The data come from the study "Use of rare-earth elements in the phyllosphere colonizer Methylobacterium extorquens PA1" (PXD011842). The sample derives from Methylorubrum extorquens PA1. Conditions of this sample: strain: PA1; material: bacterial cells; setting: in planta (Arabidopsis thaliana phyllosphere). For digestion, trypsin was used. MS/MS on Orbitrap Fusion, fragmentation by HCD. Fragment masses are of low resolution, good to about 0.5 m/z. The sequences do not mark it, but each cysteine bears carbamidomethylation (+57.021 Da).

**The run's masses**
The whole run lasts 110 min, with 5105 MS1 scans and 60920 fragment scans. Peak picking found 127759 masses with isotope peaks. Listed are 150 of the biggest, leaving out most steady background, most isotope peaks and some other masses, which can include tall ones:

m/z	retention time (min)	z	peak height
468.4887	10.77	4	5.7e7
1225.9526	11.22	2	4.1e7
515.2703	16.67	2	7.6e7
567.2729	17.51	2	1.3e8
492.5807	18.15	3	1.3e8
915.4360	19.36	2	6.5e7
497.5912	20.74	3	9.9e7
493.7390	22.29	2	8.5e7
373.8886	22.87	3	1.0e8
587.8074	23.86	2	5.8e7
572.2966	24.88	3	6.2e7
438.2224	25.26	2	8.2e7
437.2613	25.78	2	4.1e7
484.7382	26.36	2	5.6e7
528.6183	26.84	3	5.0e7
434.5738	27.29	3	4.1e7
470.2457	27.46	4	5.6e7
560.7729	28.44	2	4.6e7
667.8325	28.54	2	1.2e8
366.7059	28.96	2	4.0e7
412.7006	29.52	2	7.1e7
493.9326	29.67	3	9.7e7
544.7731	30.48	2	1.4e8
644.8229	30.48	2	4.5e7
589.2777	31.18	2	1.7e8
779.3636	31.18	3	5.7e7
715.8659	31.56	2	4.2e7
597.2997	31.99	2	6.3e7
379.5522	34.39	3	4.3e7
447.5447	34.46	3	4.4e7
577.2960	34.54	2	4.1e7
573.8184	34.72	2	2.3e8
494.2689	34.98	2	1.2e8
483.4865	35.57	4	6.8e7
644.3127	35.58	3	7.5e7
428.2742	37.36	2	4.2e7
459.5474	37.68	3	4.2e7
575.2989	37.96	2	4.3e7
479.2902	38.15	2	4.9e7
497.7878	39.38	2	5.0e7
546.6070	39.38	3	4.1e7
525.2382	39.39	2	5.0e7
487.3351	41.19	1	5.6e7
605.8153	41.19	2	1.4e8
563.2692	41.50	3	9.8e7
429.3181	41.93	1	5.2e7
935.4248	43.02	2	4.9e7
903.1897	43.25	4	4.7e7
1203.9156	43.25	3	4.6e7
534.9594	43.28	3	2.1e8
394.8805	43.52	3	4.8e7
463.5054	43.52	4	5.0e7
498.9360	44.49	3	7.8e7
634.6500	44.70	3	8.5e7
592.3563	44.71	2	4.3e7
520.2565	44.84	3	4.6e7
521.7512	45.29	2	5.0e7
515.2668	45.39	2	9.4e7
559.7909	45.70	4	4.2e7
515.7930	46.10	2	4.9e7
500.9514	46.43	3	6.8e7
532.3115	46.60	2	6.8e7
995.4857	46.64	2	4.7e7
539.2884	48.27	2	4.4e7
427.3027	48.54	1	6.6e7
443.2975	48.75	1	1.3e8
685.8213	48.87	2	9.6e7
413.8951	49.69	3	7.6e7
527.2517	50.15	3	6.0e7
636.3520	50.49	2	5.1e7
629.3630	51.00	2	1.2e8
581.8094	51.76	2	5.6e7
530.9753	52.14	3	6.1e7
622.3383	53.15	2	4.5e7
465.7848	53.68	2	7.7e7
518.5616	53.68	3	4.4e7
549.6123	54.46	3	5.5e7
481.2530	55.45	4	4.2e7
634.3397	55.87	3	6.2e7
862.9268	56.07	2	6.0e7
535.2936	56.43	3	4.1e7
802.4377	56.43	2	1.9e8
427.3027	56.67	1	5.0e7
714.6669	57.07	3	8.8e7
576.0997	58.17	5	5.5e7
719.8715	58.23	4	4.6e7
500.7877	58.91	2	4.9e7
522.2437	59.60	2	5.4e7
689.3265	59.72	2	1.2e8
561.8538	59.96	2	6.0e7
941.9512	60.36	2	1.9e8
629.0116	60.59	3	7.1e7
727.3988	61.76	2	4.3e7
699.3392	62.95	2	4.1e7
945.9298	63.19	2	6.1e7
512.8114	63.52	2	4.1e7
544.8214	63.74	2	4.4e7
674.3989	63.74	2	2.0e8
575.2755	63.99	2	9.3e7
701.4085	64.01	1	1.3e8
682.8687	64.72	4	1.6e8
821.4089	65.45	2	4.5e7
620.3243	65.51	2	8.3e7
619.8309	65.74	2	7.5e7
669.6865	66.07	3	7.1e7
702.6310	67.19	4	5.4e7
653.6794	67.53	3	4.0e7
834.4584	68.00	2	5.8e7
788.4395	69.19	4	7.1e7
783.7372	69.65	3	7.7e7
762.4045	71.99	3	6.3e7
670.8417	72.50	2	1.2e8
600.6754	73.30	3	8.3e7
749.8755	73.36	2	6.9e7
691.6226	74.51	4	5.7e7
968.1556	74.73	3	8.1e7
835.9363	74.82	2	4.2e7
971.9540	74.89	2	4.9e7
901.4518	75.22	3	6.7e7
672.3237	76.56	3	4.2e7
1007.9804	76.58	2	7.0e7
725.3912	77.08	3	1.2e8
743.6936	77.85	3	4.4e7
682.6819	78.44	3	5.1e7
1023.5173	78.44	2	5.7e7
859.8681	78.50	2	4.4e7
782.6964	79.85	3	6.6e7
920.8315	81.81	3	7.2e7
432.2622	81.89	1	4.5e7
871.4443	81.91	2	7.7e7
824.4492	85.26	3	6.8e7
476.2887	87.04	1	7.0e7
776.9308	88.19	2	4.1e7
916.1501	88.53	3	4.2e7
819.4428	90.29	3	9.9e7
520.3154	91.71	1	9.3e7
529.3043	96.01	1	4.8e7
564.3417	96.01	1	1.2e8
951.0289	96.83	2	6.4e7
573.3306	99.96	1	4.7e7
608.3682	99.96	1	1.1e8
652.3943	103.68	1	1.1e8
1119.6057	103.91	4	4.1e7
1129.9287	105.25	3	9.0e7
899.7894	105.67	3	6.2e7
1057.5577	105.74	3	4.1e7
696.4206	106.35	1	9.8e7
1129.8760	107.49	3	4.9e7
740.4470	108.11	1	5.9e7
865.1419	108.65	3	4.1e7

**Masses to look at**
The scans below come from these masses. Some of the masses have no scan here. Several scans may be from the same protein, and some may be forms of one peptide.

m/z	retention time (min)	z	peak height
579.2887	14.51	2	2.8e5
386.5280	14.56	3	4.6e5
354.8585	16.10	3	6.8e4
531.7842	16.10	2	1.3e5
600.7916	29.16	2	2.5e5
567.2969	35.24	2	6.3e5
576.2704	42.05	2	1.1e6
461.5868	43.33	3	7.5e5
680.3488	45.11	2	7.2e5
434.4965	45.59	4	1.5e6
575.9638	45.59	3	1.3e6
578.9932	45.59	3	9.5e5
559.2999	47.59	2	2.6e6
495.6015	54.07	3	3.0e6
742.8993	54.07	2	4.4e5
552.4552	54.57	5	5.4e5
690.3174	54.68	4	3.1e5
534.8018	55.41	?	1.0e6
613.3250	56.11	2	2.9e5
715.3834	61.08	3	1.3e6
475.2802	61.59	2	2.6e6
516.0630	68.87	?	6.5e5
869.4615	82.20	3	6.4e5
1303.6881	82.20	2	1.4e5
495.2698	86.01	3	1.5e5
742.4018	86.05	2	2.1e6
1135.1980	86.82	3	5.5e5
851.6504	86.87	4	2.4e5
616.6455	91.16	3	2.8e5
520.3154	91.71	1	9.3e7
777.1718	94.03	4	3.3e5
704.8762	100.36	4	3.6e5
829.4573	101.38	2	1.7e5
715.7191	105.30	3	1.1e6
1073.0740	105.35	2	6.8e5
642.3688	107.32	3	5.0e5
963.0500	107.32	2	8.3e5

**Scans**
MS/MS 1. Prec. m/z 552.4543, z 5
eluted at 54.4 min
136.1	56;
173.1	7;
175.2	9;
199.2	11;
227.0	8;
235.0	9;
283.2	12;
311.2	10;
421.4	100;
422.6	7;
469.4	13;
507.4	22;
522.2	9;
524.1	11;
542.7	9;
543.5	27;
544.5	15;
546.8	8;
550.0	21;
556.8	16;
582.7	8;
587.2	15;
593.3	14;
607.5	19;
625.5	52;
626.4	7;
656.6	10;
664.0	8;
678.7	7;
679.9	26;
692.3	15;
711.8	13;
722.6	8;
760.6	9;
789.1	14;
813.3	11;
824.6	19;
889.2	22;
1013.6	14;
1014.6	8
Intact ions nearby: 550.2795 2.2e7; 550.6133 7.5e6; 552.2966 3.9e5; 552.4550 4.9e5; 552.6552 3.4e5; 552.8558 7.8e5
Peak annotations: y1 +R (175.2); y4 +PSY (522.2); y6^2+ +YR (421.4); y10^2+ (656.6); y11^2+ +A (692.3); y12^2+ +H (760.6); y12^3+ (507.4); y14^2+ +AG (824.6); y14^3+ (550.0); y15^2+ +E (889.2); y15^3+ (593.3); y16^3+ +P (625.5); b4 (524.1); b6 +VV (722.6); b12-H2O^2+ or y17^3+ (679.9); y13^2+ or b14-H2O^2+ (789.1); immonium Y (136.1)
Interpretation: TCDFVVYPEAGHAFHADYRPSYR, probability 99%

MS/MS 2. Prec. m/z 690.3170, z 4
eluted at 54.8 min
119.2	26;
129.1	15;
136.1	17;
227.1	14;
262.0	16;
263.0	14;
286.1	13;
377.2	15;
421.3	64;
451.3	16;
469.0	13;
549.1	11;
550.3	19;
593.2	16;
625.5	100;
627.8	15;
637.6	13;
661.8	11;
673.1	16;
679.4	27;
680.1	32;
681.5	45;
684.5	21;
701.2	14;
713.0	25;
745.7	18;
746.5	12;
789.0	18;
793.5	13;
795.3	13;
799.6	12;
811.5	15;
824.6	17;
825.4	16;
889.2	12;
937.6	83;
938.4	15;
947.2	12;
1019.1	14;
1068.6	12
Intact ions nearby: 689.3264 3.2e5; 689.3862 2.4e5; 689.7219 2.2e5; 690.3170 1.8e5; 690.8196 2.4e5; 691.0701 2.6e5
The same neutral mass as scan 1, at another charge and at about the same time. Recurring here: that scan's y6^2+, y14^2+, y14^3+, y15^2+, y15^3+ and y16^3+.
Peak annotations: y6^2+ (421.3); y14^2+ (824.6); y14^3+ (550.3); y15^2+ +E (889.2); y15^3+ (593.2); y16^2+ +P (937.6); y16^3+ (625.5); y17^2+ +Y (1019.1); y18^2+ +V (1068.6); y18^3+ (713.0); b2 +TC (262.0); b3 +D (377.2); y17^3+ or b12-H2O^2+ (680.1); y13^2+ or b14-H2O^2+ (789.0); immonium Y (136.1)
Interpretation: TCDFVVYPEAGHAFHADYRPSYR, probability 99%

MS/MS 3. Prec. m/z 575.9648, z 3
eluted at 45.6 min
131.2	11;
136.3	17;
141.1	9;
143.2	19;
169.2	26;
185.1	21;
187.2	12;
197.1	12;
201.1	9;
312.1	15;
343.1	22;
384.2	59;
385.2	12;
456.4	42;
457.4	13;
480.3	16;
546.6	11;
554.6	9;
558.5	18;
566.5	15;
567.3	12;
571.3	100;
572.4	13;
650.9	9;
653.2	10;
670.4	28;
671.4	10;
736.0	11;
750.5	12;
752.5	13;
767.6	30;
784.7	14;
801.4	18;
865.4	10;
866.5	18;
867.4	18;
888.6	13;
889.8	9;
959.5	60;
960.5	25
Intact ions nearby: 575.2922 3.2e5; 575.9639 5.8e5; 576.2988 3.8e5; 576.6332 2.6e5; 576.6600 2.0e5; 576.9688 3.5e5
Peak annotations: y3 +PAR (343.1); y4 +L (456.4); y5 +D (571.3); y6 +V (670.4); y7^2+ +P (384.2); y14^2+ (784.7); b9 (959.5); b9^2+ (480.3); y7-NH3 (750.5); b2-H2O (141.1); a2 (131.2); y7 or b15-H2O^2+ (767.6); y4 iso1 (457.4); y5 iso1 (572.4); y6 iso1 (671.4); b9 iso1 (960.5)
Interpretation: ASGERETLDPVDLPAR, probability 90%

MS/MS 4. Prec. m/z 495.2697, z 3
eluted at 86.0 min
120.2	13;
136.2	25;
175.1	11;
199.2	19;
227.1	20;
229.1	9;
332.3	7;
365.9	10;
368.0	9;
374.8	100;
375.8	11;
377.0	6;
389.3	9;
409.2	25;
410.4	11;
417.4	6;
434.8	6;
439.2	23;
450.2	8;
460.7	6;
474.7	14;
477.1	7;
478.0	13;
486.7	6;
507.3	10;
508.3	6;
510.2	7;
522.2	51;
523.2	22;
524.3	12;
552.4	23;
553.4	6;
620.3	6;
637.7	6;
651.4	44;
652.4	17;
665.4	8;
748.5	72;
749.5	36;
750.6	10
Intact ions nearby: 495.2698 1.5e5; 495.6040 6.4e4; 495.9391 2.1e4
Peak annotations: y1 +R (175.1); y3 +YA (409.2); y4 +L (522.2); y5 +E (651.4); y6 +P (748.5); y6^2+ (374.8); b5 (552.4); b6 +L (665.4); b8^2+ +AP (417.4); y2-NH3 (229.1); y6-H2O^2+ (365.9); immonium F (120.2); immonium Y (136.2); y4 iso1 (523.2); b5 iso1 (553.4); y5 iso1 (652.4); y6 iso1 (749.5)
Interpretation: LGYFALAPELYAR, probability 99%

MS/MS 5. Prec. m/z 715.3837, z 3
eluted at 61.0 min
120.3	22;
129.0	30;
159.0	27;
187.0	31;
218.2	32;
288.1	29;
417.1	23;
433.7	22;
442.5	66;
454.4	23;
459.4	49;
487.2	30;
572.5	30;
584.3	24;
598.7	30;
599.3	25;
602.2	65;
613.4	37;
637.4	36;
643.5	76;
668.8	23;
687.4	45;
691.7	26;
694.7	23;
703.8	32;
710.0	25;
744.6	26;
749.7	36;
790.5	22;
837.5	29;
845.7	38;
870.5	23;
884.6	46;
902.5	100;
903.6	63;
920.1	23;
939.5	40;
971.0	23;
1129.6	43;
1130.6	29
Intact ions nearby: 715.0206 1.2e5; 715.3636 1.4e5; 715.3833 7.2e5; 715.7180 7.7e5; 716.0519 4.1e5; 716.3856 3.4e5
Peak annotations: y2 +AK (218.2); y4 +QI (459.4); y5 +I (572.5); y6 +A (643.5); y7 +T (744.6); y8 +T (845.7); y9 +G (902.5); y16^2+ (749.7); b2 +GE (187.0); b3 +T (288.1); b12 (1129.6); y9-H2O (884.6); y19-H2O^2+ (920.1); b4-H2O (417.1); a2 (159.0); a9 (870.5); immonium F (120.3); y9 iso1 (903.6); b12 iso1 (1130.6)
Interpretation: GETFLVHGGSSGIGTTAIQIAK, probability 99%

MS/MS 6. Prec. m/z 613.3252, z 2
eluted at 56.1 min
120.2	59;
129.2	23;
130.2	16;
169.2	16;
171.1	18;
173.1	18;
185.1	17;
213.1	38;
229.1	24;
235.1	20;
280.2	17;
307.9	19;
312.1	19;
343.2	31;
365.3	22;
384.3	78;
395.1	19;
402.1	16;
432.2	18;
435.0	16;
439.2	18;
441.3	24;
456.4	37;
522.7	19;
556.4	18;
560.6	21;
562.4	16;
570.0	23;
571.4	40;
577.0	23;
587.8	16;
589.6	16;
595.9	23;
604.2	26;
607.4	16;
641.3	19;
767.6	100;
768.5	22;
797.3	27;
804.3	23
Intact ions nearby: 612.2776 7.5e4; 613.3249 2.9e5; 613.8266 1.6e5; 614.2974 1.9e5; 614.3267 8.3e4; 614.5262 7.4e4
Relative to scan 3, this peptide measures about 500.24 Da lighter. Recurring here: scan 3's y3, y4, y5 and y7^2+.
Peak annotations: y3 +PAR (343.2); y4 +L (456.4); y5 +D (571.4); y7 +PV (767.6); y7^2+ (384.3); b5 (556.4); y2-NH3 (229.1); b2-H2O (213.1); b4-H2O (441.3); parent-H2O^2+ (604.2); y7 iso1 (768.5)
Interpretation: ETLDPVDLPAR, probability 99%

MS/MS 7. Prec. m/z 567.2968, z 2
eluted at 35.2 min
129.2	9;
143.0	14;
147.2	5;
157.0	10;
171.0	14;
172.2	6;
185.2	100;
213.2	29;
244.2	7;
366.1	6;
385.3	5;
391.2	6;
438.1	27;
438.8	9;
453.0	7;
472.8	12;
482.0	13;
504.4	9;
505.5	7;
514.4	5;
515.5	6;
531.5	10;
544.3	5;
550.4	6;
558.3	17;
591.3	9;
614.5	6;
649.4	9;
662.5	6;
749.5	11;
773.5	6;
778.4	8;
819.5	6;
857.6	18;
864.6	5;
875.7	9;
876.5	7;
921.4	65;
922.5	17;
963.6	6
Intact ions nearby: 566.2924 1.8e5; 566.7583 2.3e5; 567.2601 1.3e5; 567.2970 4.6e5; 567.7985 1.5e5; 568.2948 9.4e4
Peak annotations: y1 +K (147.2); y2 +P (244.2); y3 +M(+15.99) (391.2); y4 +L (504.4); y6 +SA (662.5); y7 +S (749.5); y9 +GD (921.4); b2 +LV (213.2); b4 +GD (385.3); y1-H2O (129.2); a2 (185.2); y9 iso1 (922.5)
Interpretation: LVGDSSALM(+15.99)PK, probability 99%

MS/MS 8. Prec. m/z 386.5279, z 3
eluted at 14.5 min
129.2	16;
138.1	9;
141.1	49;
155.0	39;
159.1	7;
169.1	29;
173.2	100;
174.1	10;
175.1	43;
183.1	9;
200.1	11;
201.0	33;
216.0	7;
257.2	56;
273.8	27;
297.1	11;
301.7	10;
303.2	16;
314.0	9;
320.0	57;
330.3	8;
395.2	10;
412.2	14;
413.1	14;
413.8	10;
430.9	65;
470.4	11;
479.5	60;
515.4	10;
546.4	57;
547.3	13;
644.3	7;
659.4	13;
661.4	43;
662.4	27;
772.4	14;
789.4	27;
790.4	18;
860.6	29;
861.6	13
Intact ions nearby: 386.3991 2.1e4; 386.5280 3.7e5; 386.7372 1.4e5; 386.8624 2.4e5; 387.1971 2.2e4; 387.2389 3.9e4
Peak annotations: y1 +R (175.1); y2 +K (303.2); y4 +GW (546.4); y4^2+ (273.8); y5 +D (661.4); y6 +Q (789.4); y6^2+ (395.2); y7 +A (860.6); y7^2+ (430.9); y8^2+ +P (479.5); y8^3+ (320.0); b2 +AE (201.0); y5-NH3 (644.3); y6-NH3 (772.4); y8-H2O^2+ (470.4); b2-H2O (183.1); a2 (173.2); immonium W (159.1); y4 iso1 (547.3); y7 iso1 (861.6)
Interpretation: AEPAQDGWKR, probability 99%

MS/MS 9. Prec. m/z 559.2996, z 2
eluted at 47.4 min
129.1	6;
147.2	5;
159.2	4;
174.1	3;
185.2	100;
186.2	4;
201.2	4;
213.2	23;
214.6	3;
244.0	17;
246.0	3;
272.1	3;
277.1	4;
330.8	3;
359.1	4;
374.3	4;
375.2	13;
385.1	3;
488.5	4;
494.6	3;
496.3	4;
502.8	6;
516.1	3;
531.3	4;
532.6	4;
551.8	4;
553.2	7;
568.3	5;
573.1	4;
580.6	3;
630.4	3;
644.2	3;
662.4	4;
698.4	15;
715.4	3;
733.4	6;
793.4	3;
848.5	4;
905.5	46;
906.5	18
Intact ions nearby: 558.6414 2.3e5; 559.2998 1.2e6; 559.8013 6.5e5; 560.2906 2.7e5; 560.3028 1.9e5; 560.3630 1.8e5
Compared with scan 7, the neutral mass is about 15.99 Da lighter. Shared peaks include scan 7's b2, b4, y1 and y2. Shifted by that mass: scan 7's y3 to 375.2, y4 to 488.5, y7 to 733.4, y9 to 905.5.
Peak annotations: y1 +K (147.2); y2 +P (244.0); y3 +M (375.2); y4 +L (488.5); y7 +SSA (733.4); y8 +D (848.5); y9 +G (905.5); y10^2+ +V (502.8); b2 +LV (213.2); b4 +GD (385.1); b7 +SSA (630.4); y1-H2O (129.1); a2 (185.2); a6 (531.3); y9 iso1 (906.5)
Interpretation: LVGDSSALMPK, probability 99%

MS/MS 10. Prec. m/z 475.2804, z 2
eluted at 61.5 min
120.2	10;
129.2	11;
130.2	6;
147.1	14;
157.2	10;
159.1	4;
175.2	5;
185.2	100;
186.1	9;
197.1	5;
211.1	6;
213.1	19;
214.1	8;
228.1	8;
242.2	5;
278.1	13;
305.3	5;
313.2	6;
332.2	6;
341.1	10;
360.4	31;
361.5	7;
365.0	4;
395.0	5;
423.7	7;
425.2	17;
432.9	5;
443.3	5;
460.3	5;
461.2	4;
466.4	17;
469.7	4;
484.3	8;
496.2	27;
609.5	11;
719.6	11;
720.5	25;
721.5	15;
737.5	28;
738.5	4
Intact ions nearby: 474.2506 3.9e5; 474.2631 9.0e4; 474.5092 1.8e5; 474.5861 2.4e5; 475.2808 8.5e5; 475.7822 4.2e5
Peak annotations: y1 +K (147.1); y2 +M (278.1); y3 +F (425.2); y4 +A (496.2); y5^2+ +I (305.3); y6 +Q (737.5); b2 +LV (213.1); b3 +Q (341.1); a2 (185.2); a3 (313.2); parent-H2O^2+ (466.4); immonium F (120.2); y6 iso1 (738.5)
Interpretation: LVQIAFMK, probability 99%

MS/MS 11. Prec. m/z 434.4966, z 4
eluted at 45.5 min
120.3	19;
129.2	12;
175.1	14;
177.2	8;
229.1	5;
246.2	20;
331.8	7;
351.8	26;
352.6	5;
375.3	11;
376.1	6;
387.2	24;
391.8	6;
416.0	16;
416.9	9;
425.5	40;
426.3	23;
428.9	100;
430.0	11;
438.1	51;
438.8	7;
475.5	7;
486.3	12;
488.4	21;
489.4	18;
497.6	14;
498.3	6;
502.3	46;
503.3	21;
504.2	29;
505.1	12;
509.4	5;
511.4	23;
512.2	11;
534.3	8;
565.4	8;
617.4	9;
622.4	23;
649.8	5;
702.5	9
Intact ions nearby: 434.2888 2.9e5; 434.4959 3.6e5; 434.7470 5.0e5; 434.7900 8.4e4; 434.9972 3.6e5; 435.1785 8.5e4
Peak annotations: y1 +R (175.1); y2 +A (246.2); y3 +E (375.3); y4 +E (504.2); y5 +L (617.4); b5 (565.4); b6 +H (702.5); b6^2+ (351.8); b7^2+ +A (387.2); b8^2+ +T (438.1); b9^2+ +F (511.4); b13^3+ (497.6); y2-NH3 (229.1); y4-H2O (486.3); b8-H2O^2+ (428.9); b9-H2O^2+ (502.3); immonium F (120.3); y4 iso1 (505.1)
Interpretation: IRPVVHATFPLEEAR, probability 99%

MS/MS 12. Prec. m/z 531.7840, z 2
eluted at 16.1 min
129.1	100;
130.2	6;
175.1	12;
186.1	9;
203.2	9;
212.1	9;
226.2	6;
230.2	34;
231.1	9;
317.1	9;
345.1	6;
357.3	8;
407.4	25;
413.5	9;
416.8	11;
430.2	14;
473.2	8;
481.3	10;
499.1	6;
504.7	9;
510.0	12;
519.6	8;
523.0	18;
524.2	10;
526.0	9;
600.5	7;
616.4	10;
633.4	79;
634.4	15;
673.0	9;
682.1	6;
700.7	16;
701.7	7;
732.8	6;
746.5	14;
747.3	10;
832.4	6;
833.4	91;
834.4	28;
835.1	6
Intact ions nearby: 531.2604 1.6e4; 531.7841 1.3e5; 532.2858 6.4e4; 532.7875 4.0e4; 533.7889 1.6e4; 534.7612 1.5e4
Peak annotations: y1 +R (175.1); y5 (633.4); y6 +L (746.5); y7 +S (833.4); y8^2+ +K (481.3); b2 +TK (230.2); b4 +SL (430.2); b2-H2O (212.1); b3 or y5^2+ (317.1); parent-H2O^2+ (523.0); y5 iso1 (634.4); y7 iso1 (834.4)
Interpretation: TKSLPETMR, probability 99%

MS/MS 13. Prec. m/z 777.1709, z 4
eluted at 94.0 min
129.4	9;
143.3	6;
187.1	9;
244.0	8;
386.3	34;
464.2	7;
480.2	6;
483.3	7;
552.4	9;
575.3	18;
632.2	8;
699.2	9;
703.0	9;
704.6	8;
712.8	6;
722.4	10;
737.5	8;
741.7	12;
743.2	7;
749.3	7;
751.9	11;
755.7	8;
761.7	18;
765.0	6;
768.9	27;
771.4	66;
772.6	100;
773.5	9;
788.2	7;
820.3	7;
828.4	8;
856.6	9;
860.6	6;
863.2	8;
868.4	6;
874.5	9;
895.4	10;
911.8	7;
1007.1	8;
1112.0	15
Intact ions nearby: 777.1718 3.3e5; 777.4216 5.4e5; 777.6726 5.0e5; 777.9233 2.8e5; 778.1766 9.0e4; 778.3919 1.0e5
Peak annotations: y5 (575.3); y7 +PV (771.4); b9 (895.4); b23^2+ (1112.0); y7^2+ or y3-NH3 (386.3); b15-NH3^2+ or b15-H2O^2+ (722.4); parent-H2O^4+ (772.6)
Interpretation: NPVDVAADLKAPVLGLYGGADQGIPVATIDR, probability 60% / something else, probability 40%

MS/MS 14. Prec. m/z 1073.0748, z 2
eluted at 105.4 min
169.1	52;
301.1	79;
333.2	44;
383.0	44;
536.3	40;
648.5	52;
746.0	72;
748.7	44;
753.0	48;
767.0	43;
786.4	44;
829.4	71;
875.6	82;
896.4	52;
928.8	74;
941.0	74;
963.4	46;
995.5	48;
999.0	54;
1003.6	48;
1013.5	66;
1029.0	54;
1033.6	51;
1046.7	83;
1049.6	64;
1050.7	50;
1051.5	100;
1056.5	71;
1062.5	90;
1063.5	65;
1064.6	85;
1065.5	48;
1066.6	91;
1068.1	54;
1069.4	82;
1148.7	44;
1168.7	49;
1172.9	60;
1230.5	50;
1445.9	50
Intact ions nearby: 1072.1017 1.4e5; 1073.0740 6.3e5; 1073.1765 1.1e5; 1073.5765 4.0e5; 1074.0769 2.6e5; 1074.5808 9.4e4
Peak annotations: y3 +VSK (333.2); y6 +SEV (648.5); b3 +QGD (301.1); b2-NH3 (169.1)
Interpretation: QGDVSTLTNIQQIVSEVVSK, probability 60% / something else, probability 40%

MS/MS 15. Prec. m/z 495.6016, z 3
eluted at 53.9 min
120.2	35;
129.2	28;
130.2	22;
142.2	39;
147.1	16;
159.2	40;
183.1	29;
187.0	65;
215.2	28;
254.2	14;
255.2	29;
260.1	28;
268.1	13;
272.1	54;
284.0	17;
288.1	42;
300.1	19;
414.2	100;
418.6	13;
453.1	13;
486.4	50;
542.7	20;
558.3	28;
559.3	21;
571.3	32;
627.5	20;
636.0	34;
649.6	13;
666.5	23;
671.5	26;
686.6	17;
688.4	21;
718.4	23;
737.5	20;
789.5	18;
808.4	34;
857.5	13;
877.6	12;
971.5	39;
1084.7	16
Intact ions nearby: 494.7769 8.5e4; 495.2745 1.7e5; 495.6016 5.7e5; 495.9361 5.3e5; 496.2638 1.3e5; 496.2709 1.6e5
Peak annotations: y1 +K (147.1); y4 +PAV (414.2); y6 +HN(+0.98) (666.5); y7 +A (737.5); y8 +A (808.4); y9 +Y (971.5); y9^2+ (486.4); y10 +L (1084.7); y10^2+ (542.7); y11^2+ +W (636.0); y12^2+ +T (686.6); b2 +IT (215.2); y1-H2O (129.2); y3-NH3 (300.1); a2 (187.0); immonium W (159.2)
Interpretation: ITWLYAAHN(+0.98)PAVK, probability 95%

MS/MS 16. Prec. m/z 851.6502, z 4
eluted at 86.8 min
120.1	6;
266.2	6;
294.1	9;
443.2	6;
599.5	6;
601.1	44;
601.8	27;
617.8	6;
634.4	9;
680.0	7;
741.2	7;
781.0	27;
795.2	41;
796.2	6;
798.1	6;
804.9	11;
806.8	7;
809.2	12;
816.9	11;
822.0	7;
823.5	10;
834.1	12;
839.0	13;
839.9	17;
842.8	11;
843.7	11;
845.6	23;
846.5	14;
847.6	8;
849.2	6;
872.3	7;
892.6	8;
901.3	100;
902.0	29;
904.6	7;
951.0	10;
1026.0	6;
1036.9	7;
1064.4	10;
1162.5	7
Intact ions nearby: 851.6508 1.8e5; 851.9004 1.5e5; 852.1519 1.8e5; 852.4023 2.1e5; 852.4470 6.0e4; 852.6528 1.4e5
Peak annotations: y17^2+ (795.2); y19^2+ +PD (901.3); y19^3+ (601.1); y20^3+ +V (634.4); y24^3+ (781.0); y25^3+ +C (834.1); b7 (741.2); b8 +Y (904.6); b9 +C (1064.4); y18-H2O^2+ (843.7); immonium F (120.1)
Interpretation: AQDPDDVYCPPVFVPDGGAAVQAFAGAAGDNRR, probability 90%

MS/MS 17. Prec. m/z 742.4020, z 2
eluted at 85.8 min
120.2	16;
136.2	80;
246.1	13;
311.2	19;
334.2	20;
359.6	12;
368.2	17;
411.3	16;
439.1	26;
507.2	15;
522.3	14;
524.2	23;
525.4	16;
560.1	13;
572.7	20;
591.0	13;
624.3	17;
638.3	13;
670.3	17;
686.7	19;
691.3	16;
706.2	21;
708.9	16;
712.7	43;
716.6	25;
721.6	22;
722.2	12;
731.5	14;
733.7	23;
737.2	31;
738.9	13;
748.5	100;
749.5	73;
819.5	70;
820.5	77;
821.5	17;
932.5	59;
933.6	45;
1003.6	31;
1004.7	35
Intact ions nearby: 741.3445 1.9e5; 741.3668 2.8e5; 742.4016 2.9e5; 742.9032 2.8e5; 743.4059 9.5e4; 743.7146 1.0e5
Peak annotations: y2 +AR (246.1); y4 +LY (522.3); y6 +PE (748.5); y7 +A (819.5); y8 +L (932.5); y9 +A (1003.6); b3 +LGY (334.2); y6-NH3 (731.5); parent-H2O^2+ (733.7); immonium F (120.2); immonium Y (136.2); y8 iso1 (933.6)
Interpretation: LGYFALAPELYAR, probability 99%

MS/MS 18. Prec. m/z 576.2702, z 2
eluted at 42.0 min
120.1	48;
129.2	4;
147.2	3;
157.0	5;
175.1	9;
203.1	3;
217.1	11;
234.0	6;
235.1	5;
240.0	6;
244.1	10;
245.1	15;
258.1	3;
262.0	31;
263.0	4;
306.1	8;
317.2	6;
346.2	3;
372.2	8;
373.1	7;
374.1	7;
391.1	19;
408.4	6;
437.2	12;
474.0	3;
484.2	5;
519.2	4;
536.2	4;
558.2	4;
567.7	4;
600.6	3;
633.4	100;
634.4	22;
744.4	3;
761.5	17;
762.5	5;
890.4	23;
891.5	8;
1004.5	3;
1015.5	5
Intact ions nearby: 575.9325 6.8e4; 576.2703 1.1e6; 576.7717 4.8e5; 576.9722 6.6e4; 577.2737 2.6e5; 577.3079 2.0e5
Peak annotations: y1 +R (175.1); y2 +M (306.1); y3 +M (437.2); y4 +V (536.2); y5 +P (633.4); y5^2+ (317.2); y6 +Q (761.5); y7 +E (890.4); y8 +N (1004.5); b2 +FN (262.0); b3 +E (391.1); y1-H2O (157.0); b2-H2O (244.1); b2-NH3 (245.1); a2 (234.0); y5 iso1 (634.4); y6 iso1 (762.5); y7 iso1 (891.5)
Interpretation: FNEQPVMMR, probability 99%

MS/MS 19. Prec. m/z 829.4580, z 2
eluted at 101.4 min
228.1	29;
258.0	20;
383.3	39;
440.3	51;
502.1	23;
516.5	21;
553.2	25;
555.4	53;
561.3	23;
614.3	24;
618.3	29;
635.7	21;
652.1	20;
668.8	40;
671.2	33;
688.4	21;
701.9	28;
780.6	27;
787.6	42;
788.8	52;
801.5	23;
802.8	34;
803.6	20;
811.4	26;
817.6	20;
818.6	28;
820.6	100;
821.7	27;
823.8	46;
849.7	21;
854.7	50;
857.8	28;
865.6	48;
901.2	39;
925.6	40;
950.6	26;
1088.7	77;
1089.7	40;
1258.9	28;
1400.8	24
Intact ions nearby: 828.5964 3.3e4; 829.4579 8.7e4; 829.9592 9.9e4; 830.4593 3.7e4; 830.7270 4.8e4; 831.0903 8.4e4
Peak annotations: y5 (555.4); y6 +L (668.8); y7 +W (854.7); y8 +A (925.6); y9 +Y (1088.7); y11 +GI (1258.9); y13 +AA (1400.8); b2 +QE (258.0); b4-NH3 (383.3); b6-NH3 (553.2); b5-NH3 or y4-H2O (440.3); parent-H2O^2+ (820.6); y9 iso1 (1089.7)
Interpretation: QEAAGIYAWLPLGLR, probability 99%

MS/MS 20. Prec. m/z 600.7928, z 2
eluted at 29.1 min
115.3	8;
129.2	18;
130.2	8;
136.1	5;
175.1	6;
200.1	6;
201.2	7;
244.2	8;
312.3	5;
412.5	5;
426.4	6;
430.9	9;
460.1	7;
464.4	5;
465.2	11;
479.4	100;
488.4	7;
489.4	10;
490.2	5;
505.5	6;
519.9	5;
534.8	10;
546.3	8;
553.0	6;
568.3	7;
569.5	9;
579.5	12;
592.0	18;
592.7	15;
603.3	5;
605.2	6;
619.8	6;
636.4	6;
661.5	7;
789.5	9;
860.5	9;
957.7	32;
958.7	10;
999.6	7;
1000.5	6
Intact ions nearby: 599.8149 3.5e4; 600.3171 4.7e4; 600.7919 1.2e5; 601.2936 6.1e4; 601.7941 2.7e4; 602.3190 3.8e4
Compared with scan 8, the neutral mass is about 43.01 Da heavier. The peaks in common include that scan's y1, y4, y5, y6, y7, y7^2+ and y8^2+. Shifted by that mass: scan 8's b2 to 244.2.
Peak annotations: y1 +R (175.1); y3 +WK (489.4); y4 +G (546.3); y5 +D (661.5); y6 +Q (789.5); y7 +A (860.5); y7^2+ (430.9); y8 +P (957.7); y8^2+ (479.4); b1 +(+43.01)-A (115.3); b2 +E (244.2); y9-H2O^2+ (534.8); parent-H2O^2+ (592.0); y8 iso1 (958.7)
Interpretation: (+43.01)-AEPAQDGWKR, probability 85% / something else, probability 15%

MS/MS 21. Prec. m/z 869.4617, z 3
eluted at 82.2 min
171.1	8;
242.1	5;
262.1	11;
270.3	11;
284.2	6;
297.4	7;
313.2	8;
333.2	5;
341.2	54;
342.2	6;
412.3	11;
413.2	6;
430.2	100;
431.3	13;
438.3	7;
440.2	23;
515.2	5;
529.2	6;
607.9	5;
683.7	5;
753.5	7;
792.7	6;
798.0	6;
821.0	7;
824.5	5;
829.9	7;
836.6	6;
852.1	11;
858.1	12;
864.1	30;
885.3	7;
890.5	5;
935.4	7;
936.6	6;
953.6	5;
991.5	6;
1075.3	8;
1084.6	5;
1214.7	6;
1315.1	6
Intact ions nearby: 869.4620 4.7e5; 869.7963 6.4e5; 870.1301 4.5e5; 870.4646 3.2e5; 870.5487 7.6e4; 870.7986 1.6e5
Peak annotations: y2 +DK (262.1); y3 +A (333.2); y4 +P (430.2); y5 +V (529.2); y11 (1214.7); y11^2+ (607.9); y16^2+ (836.6); b2 +VA (171.1); b3 +V (270.3); b4 +A (341.2); b5 +V (440.2); b11 (935.4); b17^2+ (753.5); y22-H2O^2+ (1075.3); a3 (242.1); a5 or y4-H2O (412.3); y4 iso1 (431.3)
Interpretation: VAVAVPAGAAQGEATVIENDLTVPADK, probability 90%

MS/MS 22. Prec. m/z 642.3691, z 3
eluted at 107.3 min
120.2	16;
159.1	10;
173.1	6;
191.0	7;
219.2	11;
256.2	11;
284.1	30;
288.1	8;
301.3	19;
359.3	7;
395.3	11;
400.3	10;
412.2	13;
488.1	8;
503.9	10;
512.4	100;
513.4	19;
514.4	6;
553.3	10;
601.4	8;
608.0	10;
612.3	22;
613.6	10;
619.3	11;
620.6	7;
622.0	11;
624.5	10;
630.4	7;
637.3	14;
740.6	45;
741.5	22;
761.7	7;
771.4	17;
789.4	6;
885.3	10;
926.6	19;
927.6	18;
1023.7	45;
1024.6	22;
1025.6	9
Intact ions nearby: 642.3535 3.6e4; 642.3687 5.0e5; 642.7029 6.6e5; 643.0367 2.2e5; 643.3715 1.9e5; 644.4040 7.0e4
Peak annotations: y3 +GPK (301.3); y4 +V (400.3); y6 +VI (612.3); y7 +Q (740.6); y8 +W (926.6); y9 +P (1023.7); y9^2+ (512.4); b2 +FA (219.2); b6 (619.3); b8 +IG (789.4); y3-NH3 (284.1); b5-H2O (488.1); b6-H2O (601.4); b8-H2O (771.4); a2 (191.0); immonium F (120.2); immonium W (159.1); y7 iso1 (741.5); y9 iso1 (1024.6)
Interpretation: FATADLIGLPWQVIVGPK, probability 99%

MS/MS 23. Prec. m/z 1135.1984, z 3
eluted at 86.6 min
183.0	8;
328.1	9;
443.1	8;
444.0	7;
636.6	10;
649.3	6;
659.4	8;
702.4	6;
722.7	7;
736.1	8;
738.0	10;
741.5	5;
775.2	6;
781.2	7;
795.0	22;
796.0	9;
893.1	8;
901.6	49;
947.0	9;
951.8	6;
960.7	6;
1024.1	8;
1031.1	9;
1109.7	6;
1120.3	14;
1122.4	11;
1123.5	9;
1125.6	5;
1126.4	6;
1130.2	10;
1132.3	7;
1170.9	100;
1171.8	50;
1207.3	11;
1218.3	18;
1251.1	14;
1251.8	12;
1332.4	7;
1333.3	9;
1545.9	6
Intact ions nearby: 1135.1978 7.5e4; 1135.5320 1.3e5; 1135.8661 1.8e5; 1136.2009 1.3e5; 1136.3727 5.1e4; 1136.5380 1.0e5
Peak annotations: y14^2+ (702.4); y15^2+ +A (738.0); y17^2+ +GG (795.0); y21^2+ (1024.1); y23^2+ +PV (1122.4); y24^2+ +P (1170.9); y25^2+ +C (1251.1); y26^2+ +Y (1332.4); b2-NH3 (183.0)
Interpretation: AQDPDDVYCPPVFVPDGGAAVQAFAGAAGDNRR, probability 90%

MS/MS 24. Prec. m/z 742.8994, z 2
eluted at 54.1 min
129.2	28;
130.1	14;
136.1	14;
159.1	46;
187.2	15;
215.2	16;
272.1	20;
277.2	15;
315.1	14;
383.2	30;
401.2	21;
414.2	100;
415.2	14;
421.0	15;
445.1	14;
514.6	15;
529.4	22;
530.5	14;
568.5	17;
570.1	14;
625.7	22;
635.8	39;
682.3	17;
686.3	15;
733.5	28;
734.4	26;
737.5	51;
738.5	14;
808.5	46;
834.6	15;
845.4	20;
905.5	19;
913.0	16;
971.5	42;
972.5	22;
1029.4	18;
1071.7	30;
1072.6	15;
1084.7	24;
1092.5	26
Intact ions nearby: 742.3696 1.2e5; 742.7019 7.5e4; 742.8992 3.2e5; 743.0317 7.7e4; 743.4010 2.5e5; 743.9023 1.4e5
Same neutral mass as scan 15, in a different charge state and at about the same time. Recurring here: that scan's b2, y4, y7, y8, y9, y10, y11^2+ and y12^2+.
Peak annotations: y4 (414.2); y5 +N(+0.98) (529.4); y7 +AH (737.5); y8 +A (808.5); y9 +Y (971.5); y10 +L (1084.7); y11^2+ +W (635.8); y12^2+ +T (686.3); b2 +IT (215.2); b3 +W (401.2); b9 (1071.7); y1-H2O (129.2); b3-H2O (383.2); a2 (187.2); immonium Y (136.1); immonium W (159.1); y4 iso1 (415.2); y7 iso1 (738.5); y9 iso1 (972.5); b9 iso1 (1072.6)
Interpretation: ITWLYAAHN(+0.98)PAVK, probability 99%

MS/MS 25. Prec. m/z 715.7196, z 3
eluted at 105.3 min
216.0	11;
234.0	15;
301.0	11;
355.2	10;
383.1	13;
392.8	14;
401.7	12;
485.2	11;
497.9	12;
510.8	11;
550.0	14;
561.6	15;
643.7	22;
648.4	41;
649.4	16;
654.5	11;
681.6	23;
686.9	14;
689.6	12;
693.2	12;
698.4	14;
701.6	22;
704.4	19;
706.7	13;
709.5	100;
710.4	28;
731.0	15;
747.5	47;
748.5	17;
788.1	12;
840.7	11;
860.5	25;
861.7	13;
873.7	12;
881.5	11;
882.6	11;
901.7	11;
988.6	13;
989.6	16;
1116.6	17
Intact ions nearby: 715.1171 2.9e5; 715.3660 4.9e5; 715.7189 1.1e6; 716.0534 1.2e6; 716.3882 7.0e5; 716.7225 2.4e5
Peak annotations: y6 (648.4); y7 +V (747.5); y8 +I (860.5); y9 +Q (988.6); y10 +Q (1116.6); y16^2+ (873.7); b12^2+ (643.7); y10-H2O^2+ (550.0); parent-H2O^3+ (709.5); y6 iso1 (649.4); y7 iso1 (748.5)
Interpretation: QGDVSTLTNIQQIVSEVVSK, probability 99%

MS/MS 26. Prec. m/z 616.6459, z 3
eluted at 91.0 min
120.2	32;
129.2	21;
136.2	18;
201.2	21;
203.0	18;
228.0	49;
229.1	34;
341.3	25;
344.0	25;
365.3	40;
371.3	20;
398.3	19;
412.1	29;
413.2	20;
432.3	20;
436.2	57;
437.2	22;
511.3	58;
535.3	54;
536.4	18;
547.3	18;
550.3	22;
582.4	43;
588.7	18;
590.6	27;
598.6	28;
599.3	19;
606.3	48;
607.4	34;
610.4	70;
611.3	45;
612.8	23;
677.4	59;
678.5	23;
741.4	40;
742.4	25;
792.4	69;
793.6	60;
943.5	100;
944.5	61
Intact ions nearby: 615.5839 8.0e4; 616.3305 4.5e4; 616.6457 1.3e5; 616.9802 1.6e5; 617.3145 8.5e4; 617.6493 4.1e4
Peak annotations: y3 +FAK (365.3); y4 +A (436.2); y5 +V (535.3); y6 +A (606.3); y7 +A (677.4); y8 +D (792.4); b6 (610.4); b7 +M (741.4); b7^2+ (371.3); b9 +SD (943.5); y1-H2O (129.2); y2-NH3 (201.2); b12-H2O^2+ (612.8); immonium F (120.2); y4 iso1 (437.2); y5 iso1 (536.4); y7 iso1 (678.5); b9 iso1 (944.5)
Interpretation: VPDAQVMSDLDAAVAFAK, probability 99%

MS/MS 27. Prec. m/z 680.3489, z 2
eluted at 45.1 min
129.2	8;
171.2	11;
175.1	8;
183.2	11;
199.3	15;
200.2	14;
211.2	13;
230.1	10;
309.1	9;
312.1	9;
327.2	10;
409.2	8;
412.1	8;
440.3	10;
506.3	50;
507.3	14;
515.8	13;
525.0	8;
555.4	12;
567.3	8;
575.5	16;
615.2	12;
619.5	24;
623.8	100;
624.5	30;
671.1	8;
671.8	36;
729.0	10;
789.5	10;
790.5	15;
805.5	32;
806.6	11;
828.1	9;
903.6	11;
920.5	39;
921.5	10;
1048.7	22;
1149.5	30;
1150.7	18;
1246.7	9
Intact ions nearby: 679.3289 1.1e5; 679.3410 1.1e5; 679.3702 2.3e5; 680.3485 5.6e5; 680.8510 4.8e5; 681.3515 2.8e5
Peak annotations: y1 +R (175.1); y3 +AY (409.2); y4 +P (506.3); y5 +I (619.5); y7 +GE (805.5); y8 +D (920.5); y9 +Q (1048.7); y9^2+ (525.0); y10 +T (1149.5); y10^2+ (575.5); y11 +P (1246.7); y11^2+ (623.8); b2 +IP (211.2); b3 +T (312.1); b4 +Q (440.3); b5 +D (555.4); y9-H2O^2+ (515.8); a2 (183.2); parent-H2O^2+ (671.8); y4 iso1 (507.3); y7 iso1 (806.6); y8 iso1 (921.5); y10 iso1 (1150.7)
Interpretation: IPTQDGEIPAYR, probability 99%

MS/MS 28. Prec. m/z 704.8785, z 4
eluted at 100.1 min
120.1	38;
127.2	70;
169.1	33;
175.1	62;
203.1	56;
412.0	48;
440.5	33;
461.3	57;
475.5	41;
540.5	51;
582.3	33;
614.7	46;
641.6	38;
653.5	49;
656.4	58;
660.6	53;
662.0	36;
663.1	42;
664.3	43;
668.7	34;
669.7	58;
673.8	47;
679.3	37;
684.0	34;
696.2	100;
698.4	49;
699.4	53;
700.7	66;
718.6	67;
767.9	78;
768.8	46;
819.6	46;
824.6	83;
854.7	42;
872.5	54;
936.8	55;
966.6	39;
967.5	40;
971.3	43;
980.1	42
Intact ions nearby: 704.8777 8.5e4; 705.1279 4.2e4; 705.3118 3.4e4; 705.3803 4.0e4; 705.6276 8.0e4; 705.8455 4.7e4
Peak annotations: y7 (819.6); y8 +F (966.6); y13^2+ (767.9); y14^2+ +L (824.6); y17^2+ +PTI (980.1); b2 +AM (203.1); a2 (175.1); parent-H2O^4+ (700.7); immonium F (120.1)
Interpretation: AMPAEGGPFPTILVVQEIFGVHEHIK, probability 90%

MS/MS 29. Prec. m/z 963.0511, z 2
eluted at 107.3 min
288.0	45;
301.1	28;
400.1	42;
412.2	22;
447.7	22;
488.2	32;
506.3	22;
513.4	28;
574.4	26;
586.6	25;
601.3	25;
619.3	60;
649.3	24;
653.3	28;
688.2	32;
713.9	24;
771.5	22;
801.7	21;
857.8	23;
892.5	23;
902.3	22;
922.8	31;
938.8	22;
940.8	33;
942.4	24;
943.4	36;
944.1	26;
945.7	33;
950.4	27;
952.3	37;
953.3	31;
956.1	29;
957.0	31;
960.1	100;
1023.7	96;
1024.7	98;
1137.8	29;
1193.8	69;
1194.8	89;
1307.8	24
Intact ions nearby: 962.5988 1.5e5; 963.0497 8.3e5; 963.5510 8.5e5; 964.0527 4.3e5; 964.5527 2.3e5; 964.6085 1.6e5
Same neutral mass as scan 22, at another charge and at about the same time. Shared peaks include scan 22's b6, y3, y4 and y9.
Peak annotations: y3 +GPK (301.1); y4 +V (400.1); y5 +I (513.4); y9 (1023.7); y11 +GL (1193.8); b5 (506.3); b6 +L (619.3); b5-H2O (488.2); b6-H2O (601.3); b8-H2O (771.5)
Interpretation: FATADLIGLPWQVIVGPK, probability 90%

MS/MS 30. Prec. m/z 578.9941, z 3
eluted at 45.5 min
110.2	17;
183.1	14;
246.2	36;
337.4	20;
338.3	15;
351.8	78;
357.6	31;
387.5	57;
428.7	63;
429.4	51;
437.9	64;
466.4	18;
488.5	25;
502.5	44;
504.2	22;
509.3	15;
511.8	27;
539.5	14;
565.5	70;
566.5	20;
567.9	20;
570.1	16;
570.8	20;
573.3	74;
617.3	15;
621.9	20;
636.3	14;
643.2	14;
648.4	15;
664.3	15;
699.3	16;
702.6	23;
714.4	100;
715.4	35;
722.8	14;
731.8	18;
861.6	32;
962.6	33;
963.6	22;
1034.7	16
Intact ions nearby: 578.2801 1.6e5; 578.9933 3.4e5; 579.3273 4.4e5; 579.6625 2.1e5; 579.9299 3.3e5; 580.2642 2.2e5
The same neutral mass as scan 11, at another charge and at about the same time. Recurring here: scan 11's b6, b6^2+, b7^2+, b8^2+, b9^2+, y2, y4 and y5.
Peak annotations: y2 +AR (246.2); y4 +EE (504.2); y5 +L (617.3); y6 +P (714.4); y7 +F (861.6); y8 +T (962.6); b4 (466.4); b5 +V (565.5); b6 +H (702.6); b6^2+ (351.8); b7^2+ +A (387.5); b8^2+ +T (437.9); b9^2+ +F (511.8); b9-H2O^2+ (502.5); parent-H2O^3+ (573.3); immonium H (110.2); b5 iso1 (566.5); y6 iso1 (715.4); y8 iso1 (963.6)
Interpretation: IRPVVHATFPLEEAR, probability 99%

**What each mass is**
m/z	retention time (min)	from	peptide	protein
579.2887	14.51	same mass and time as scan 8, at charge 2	AEPAQDGWKR	Carboxymethylenebutenolidase (B7KXB3)
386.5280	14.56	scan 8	AEPAQDGWKR	Carboxymethylenebutenolidase (B7KXB3)
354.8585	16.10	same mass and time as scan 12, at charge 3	TKSLPETMR	NAD(P)H-quinone oxidoreductase (A0AAX3WJE7)
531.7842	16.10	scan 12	TKSLPETMR	NAD(P)H-quinone oxidoreductase (A0AAX3WJE7)
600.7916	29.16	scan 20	(+43.01)-AEPAQDGWKR	Carboxymethylenebutenolidase (B7KXB3)
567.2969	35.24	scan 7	LVGDSSALM(+15.99)PK	Carboxymethylenebutenolidase (B7KXB3)
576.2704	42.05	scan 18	FNEQPVMMR	Uncharacterized protein (A0A2N9AYB1)
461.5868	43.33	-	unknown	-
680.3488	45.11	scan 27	IPTQDGEIPAYR	Carboxymethylenebutenolidase (B7KXB3)
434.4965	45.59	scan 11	IRPVVHATFPLEEAR	a variant or close relative of NAD(P)H-quinone oxidoreductase (A0AAX3WJE7)
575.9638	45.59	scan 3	ASGERETLDPVDLPAR	proS
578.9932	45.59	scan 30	IRPVVHATFPLEEAR	a variant or close relative of NAD(P)H-quinone oxidoreductase (A0AAX3WJE7)
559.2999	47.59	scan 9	LVGDSSALMPK	Carboxymethylenebutenolidase (B7KXB3)
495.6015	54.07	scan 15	ITWLYAAHN(+0.98)PAVK	Carboxymethylenebutenolidase (B7KXB3)
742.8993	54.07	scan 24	ITWLYAAHN(+0.98)PAVK	Carboxymethylenebutenolidase (B7KXB3)
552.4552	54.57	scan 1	TCDFVVYPEAGHAFHADYRPSYR	Carboxymethylenebutenolidase (B7KXB3)
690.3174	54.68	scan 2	TCDFVVYPEAGHAFHADYRPSYR	Carboxymethylenebutenolidase (B7KXB3)
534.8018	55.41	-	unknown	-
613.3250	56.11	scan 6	ETLDPVDLPAR	proS
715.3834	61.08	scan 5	GETFLVHGGSSGIGTTAIQIAK	NAD(P)H-quinone oxidoreductase (A0AAX3WJE7)
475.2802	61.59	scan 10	LVQIAFMK	NAD(P)H-quinone oxidoreductase (A0AAX3WJE7)
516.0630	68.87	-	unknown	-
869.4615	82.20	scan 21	VAVAVPAGAAQGEATVIENDLTVPADK	a variant or close relative of Uncharacterized protein (A0A2N9AYB1)
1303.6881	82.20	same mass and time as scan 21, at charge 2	VAVAVPAGAAQGEATVIENDLTVPADK	a variant or close relative of Uncharacterized protein (A0A2N9AYB1)
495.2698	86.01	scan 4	LGYFALAPELYAR	Carboxymethylenebutenolidase (B7KXB3)
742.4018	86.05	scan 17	LGYFALAPELYAR	Carboxymethylenebutenolidase (B7KXB3)
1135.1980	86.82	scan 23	AQDPDDVYCPPVFVPDGGAAVQAFAGAAGDNRR	Uncharacterized protein (A0A2N9AYB1)
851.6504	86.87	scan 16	AQDPDDVYCPPVFVPDGGAAVQAFAGAAGDNRR	Uncharacterized protein (A0A2N9AYB1)
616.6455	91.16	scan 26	VPDAQVMSDLDAAVAFAK	Carboxymethylenebutenolidase (B7KXB3)
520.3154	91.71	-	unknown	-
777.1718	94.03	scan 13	NPVDVAADLKAPVLGLYGGADQGIPVATIDR (uncertain)	Carboxymethylenebutenolidase (B7KXB3), if the peptide is right
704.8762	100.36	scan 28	AMPAEGGPFPTILVVQEIFGVHEHIK	Carboxymethylenebutenolidase (B7KXB3)
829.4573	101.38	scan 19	QEAAGIYAWLPLGLR	proS
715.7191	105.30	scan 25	QGDVSTLTNIQQIVSEVVSK	Carboxymethylenebutenolidase (B7KXB3)
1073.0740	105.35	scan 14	QGDVSTLTNIQQIVSEVVSK (uncertain)	Carboxymethylenebutenolidase (B7KXB3), if the peptide is right
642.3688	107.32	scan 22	FATADLIGLPWQVIVGPK	proS
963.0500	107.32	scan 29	FATADLIGLPWQVIVGPK	proS

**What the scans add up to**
- Scans 1, 2, 4, 7, 8, 9, 15, 17, 20, 24, 25, 26, 27 and 28: 9 peptides of Carboxymethylenebutenolidase (Mchl_2140, B7KXB3, Methylorubrum extorquens). These scans cover residues 58-95, 104-154, 175-187, 196-206 and 248-280 of its 291 residues. Scans 13 and 14 may belong here too.
- Scans 3, 6, 19, 22 and 29: 4 peptides of Proline--tRNA ligase (proS, A9W1L5, Methylorubrum extorquens). These scans cover residues 34-48, 392-409 and 422-437 of its 441 residues.
- Scans 5, 10, 11, 12 and 30: 4 peptides of NAD(P)H-quinone oxidoreductase (KEC54_08910, A0AAX3WJE7, Methylorubrum extorquens) or of its close relatives.
- Scans 16, 18, 21 and 23: 3 peptides of Uncharacterized protein (TK0001_5750, A0A2N9AYB1, Methylorubrum extorquens) or of its close relatives.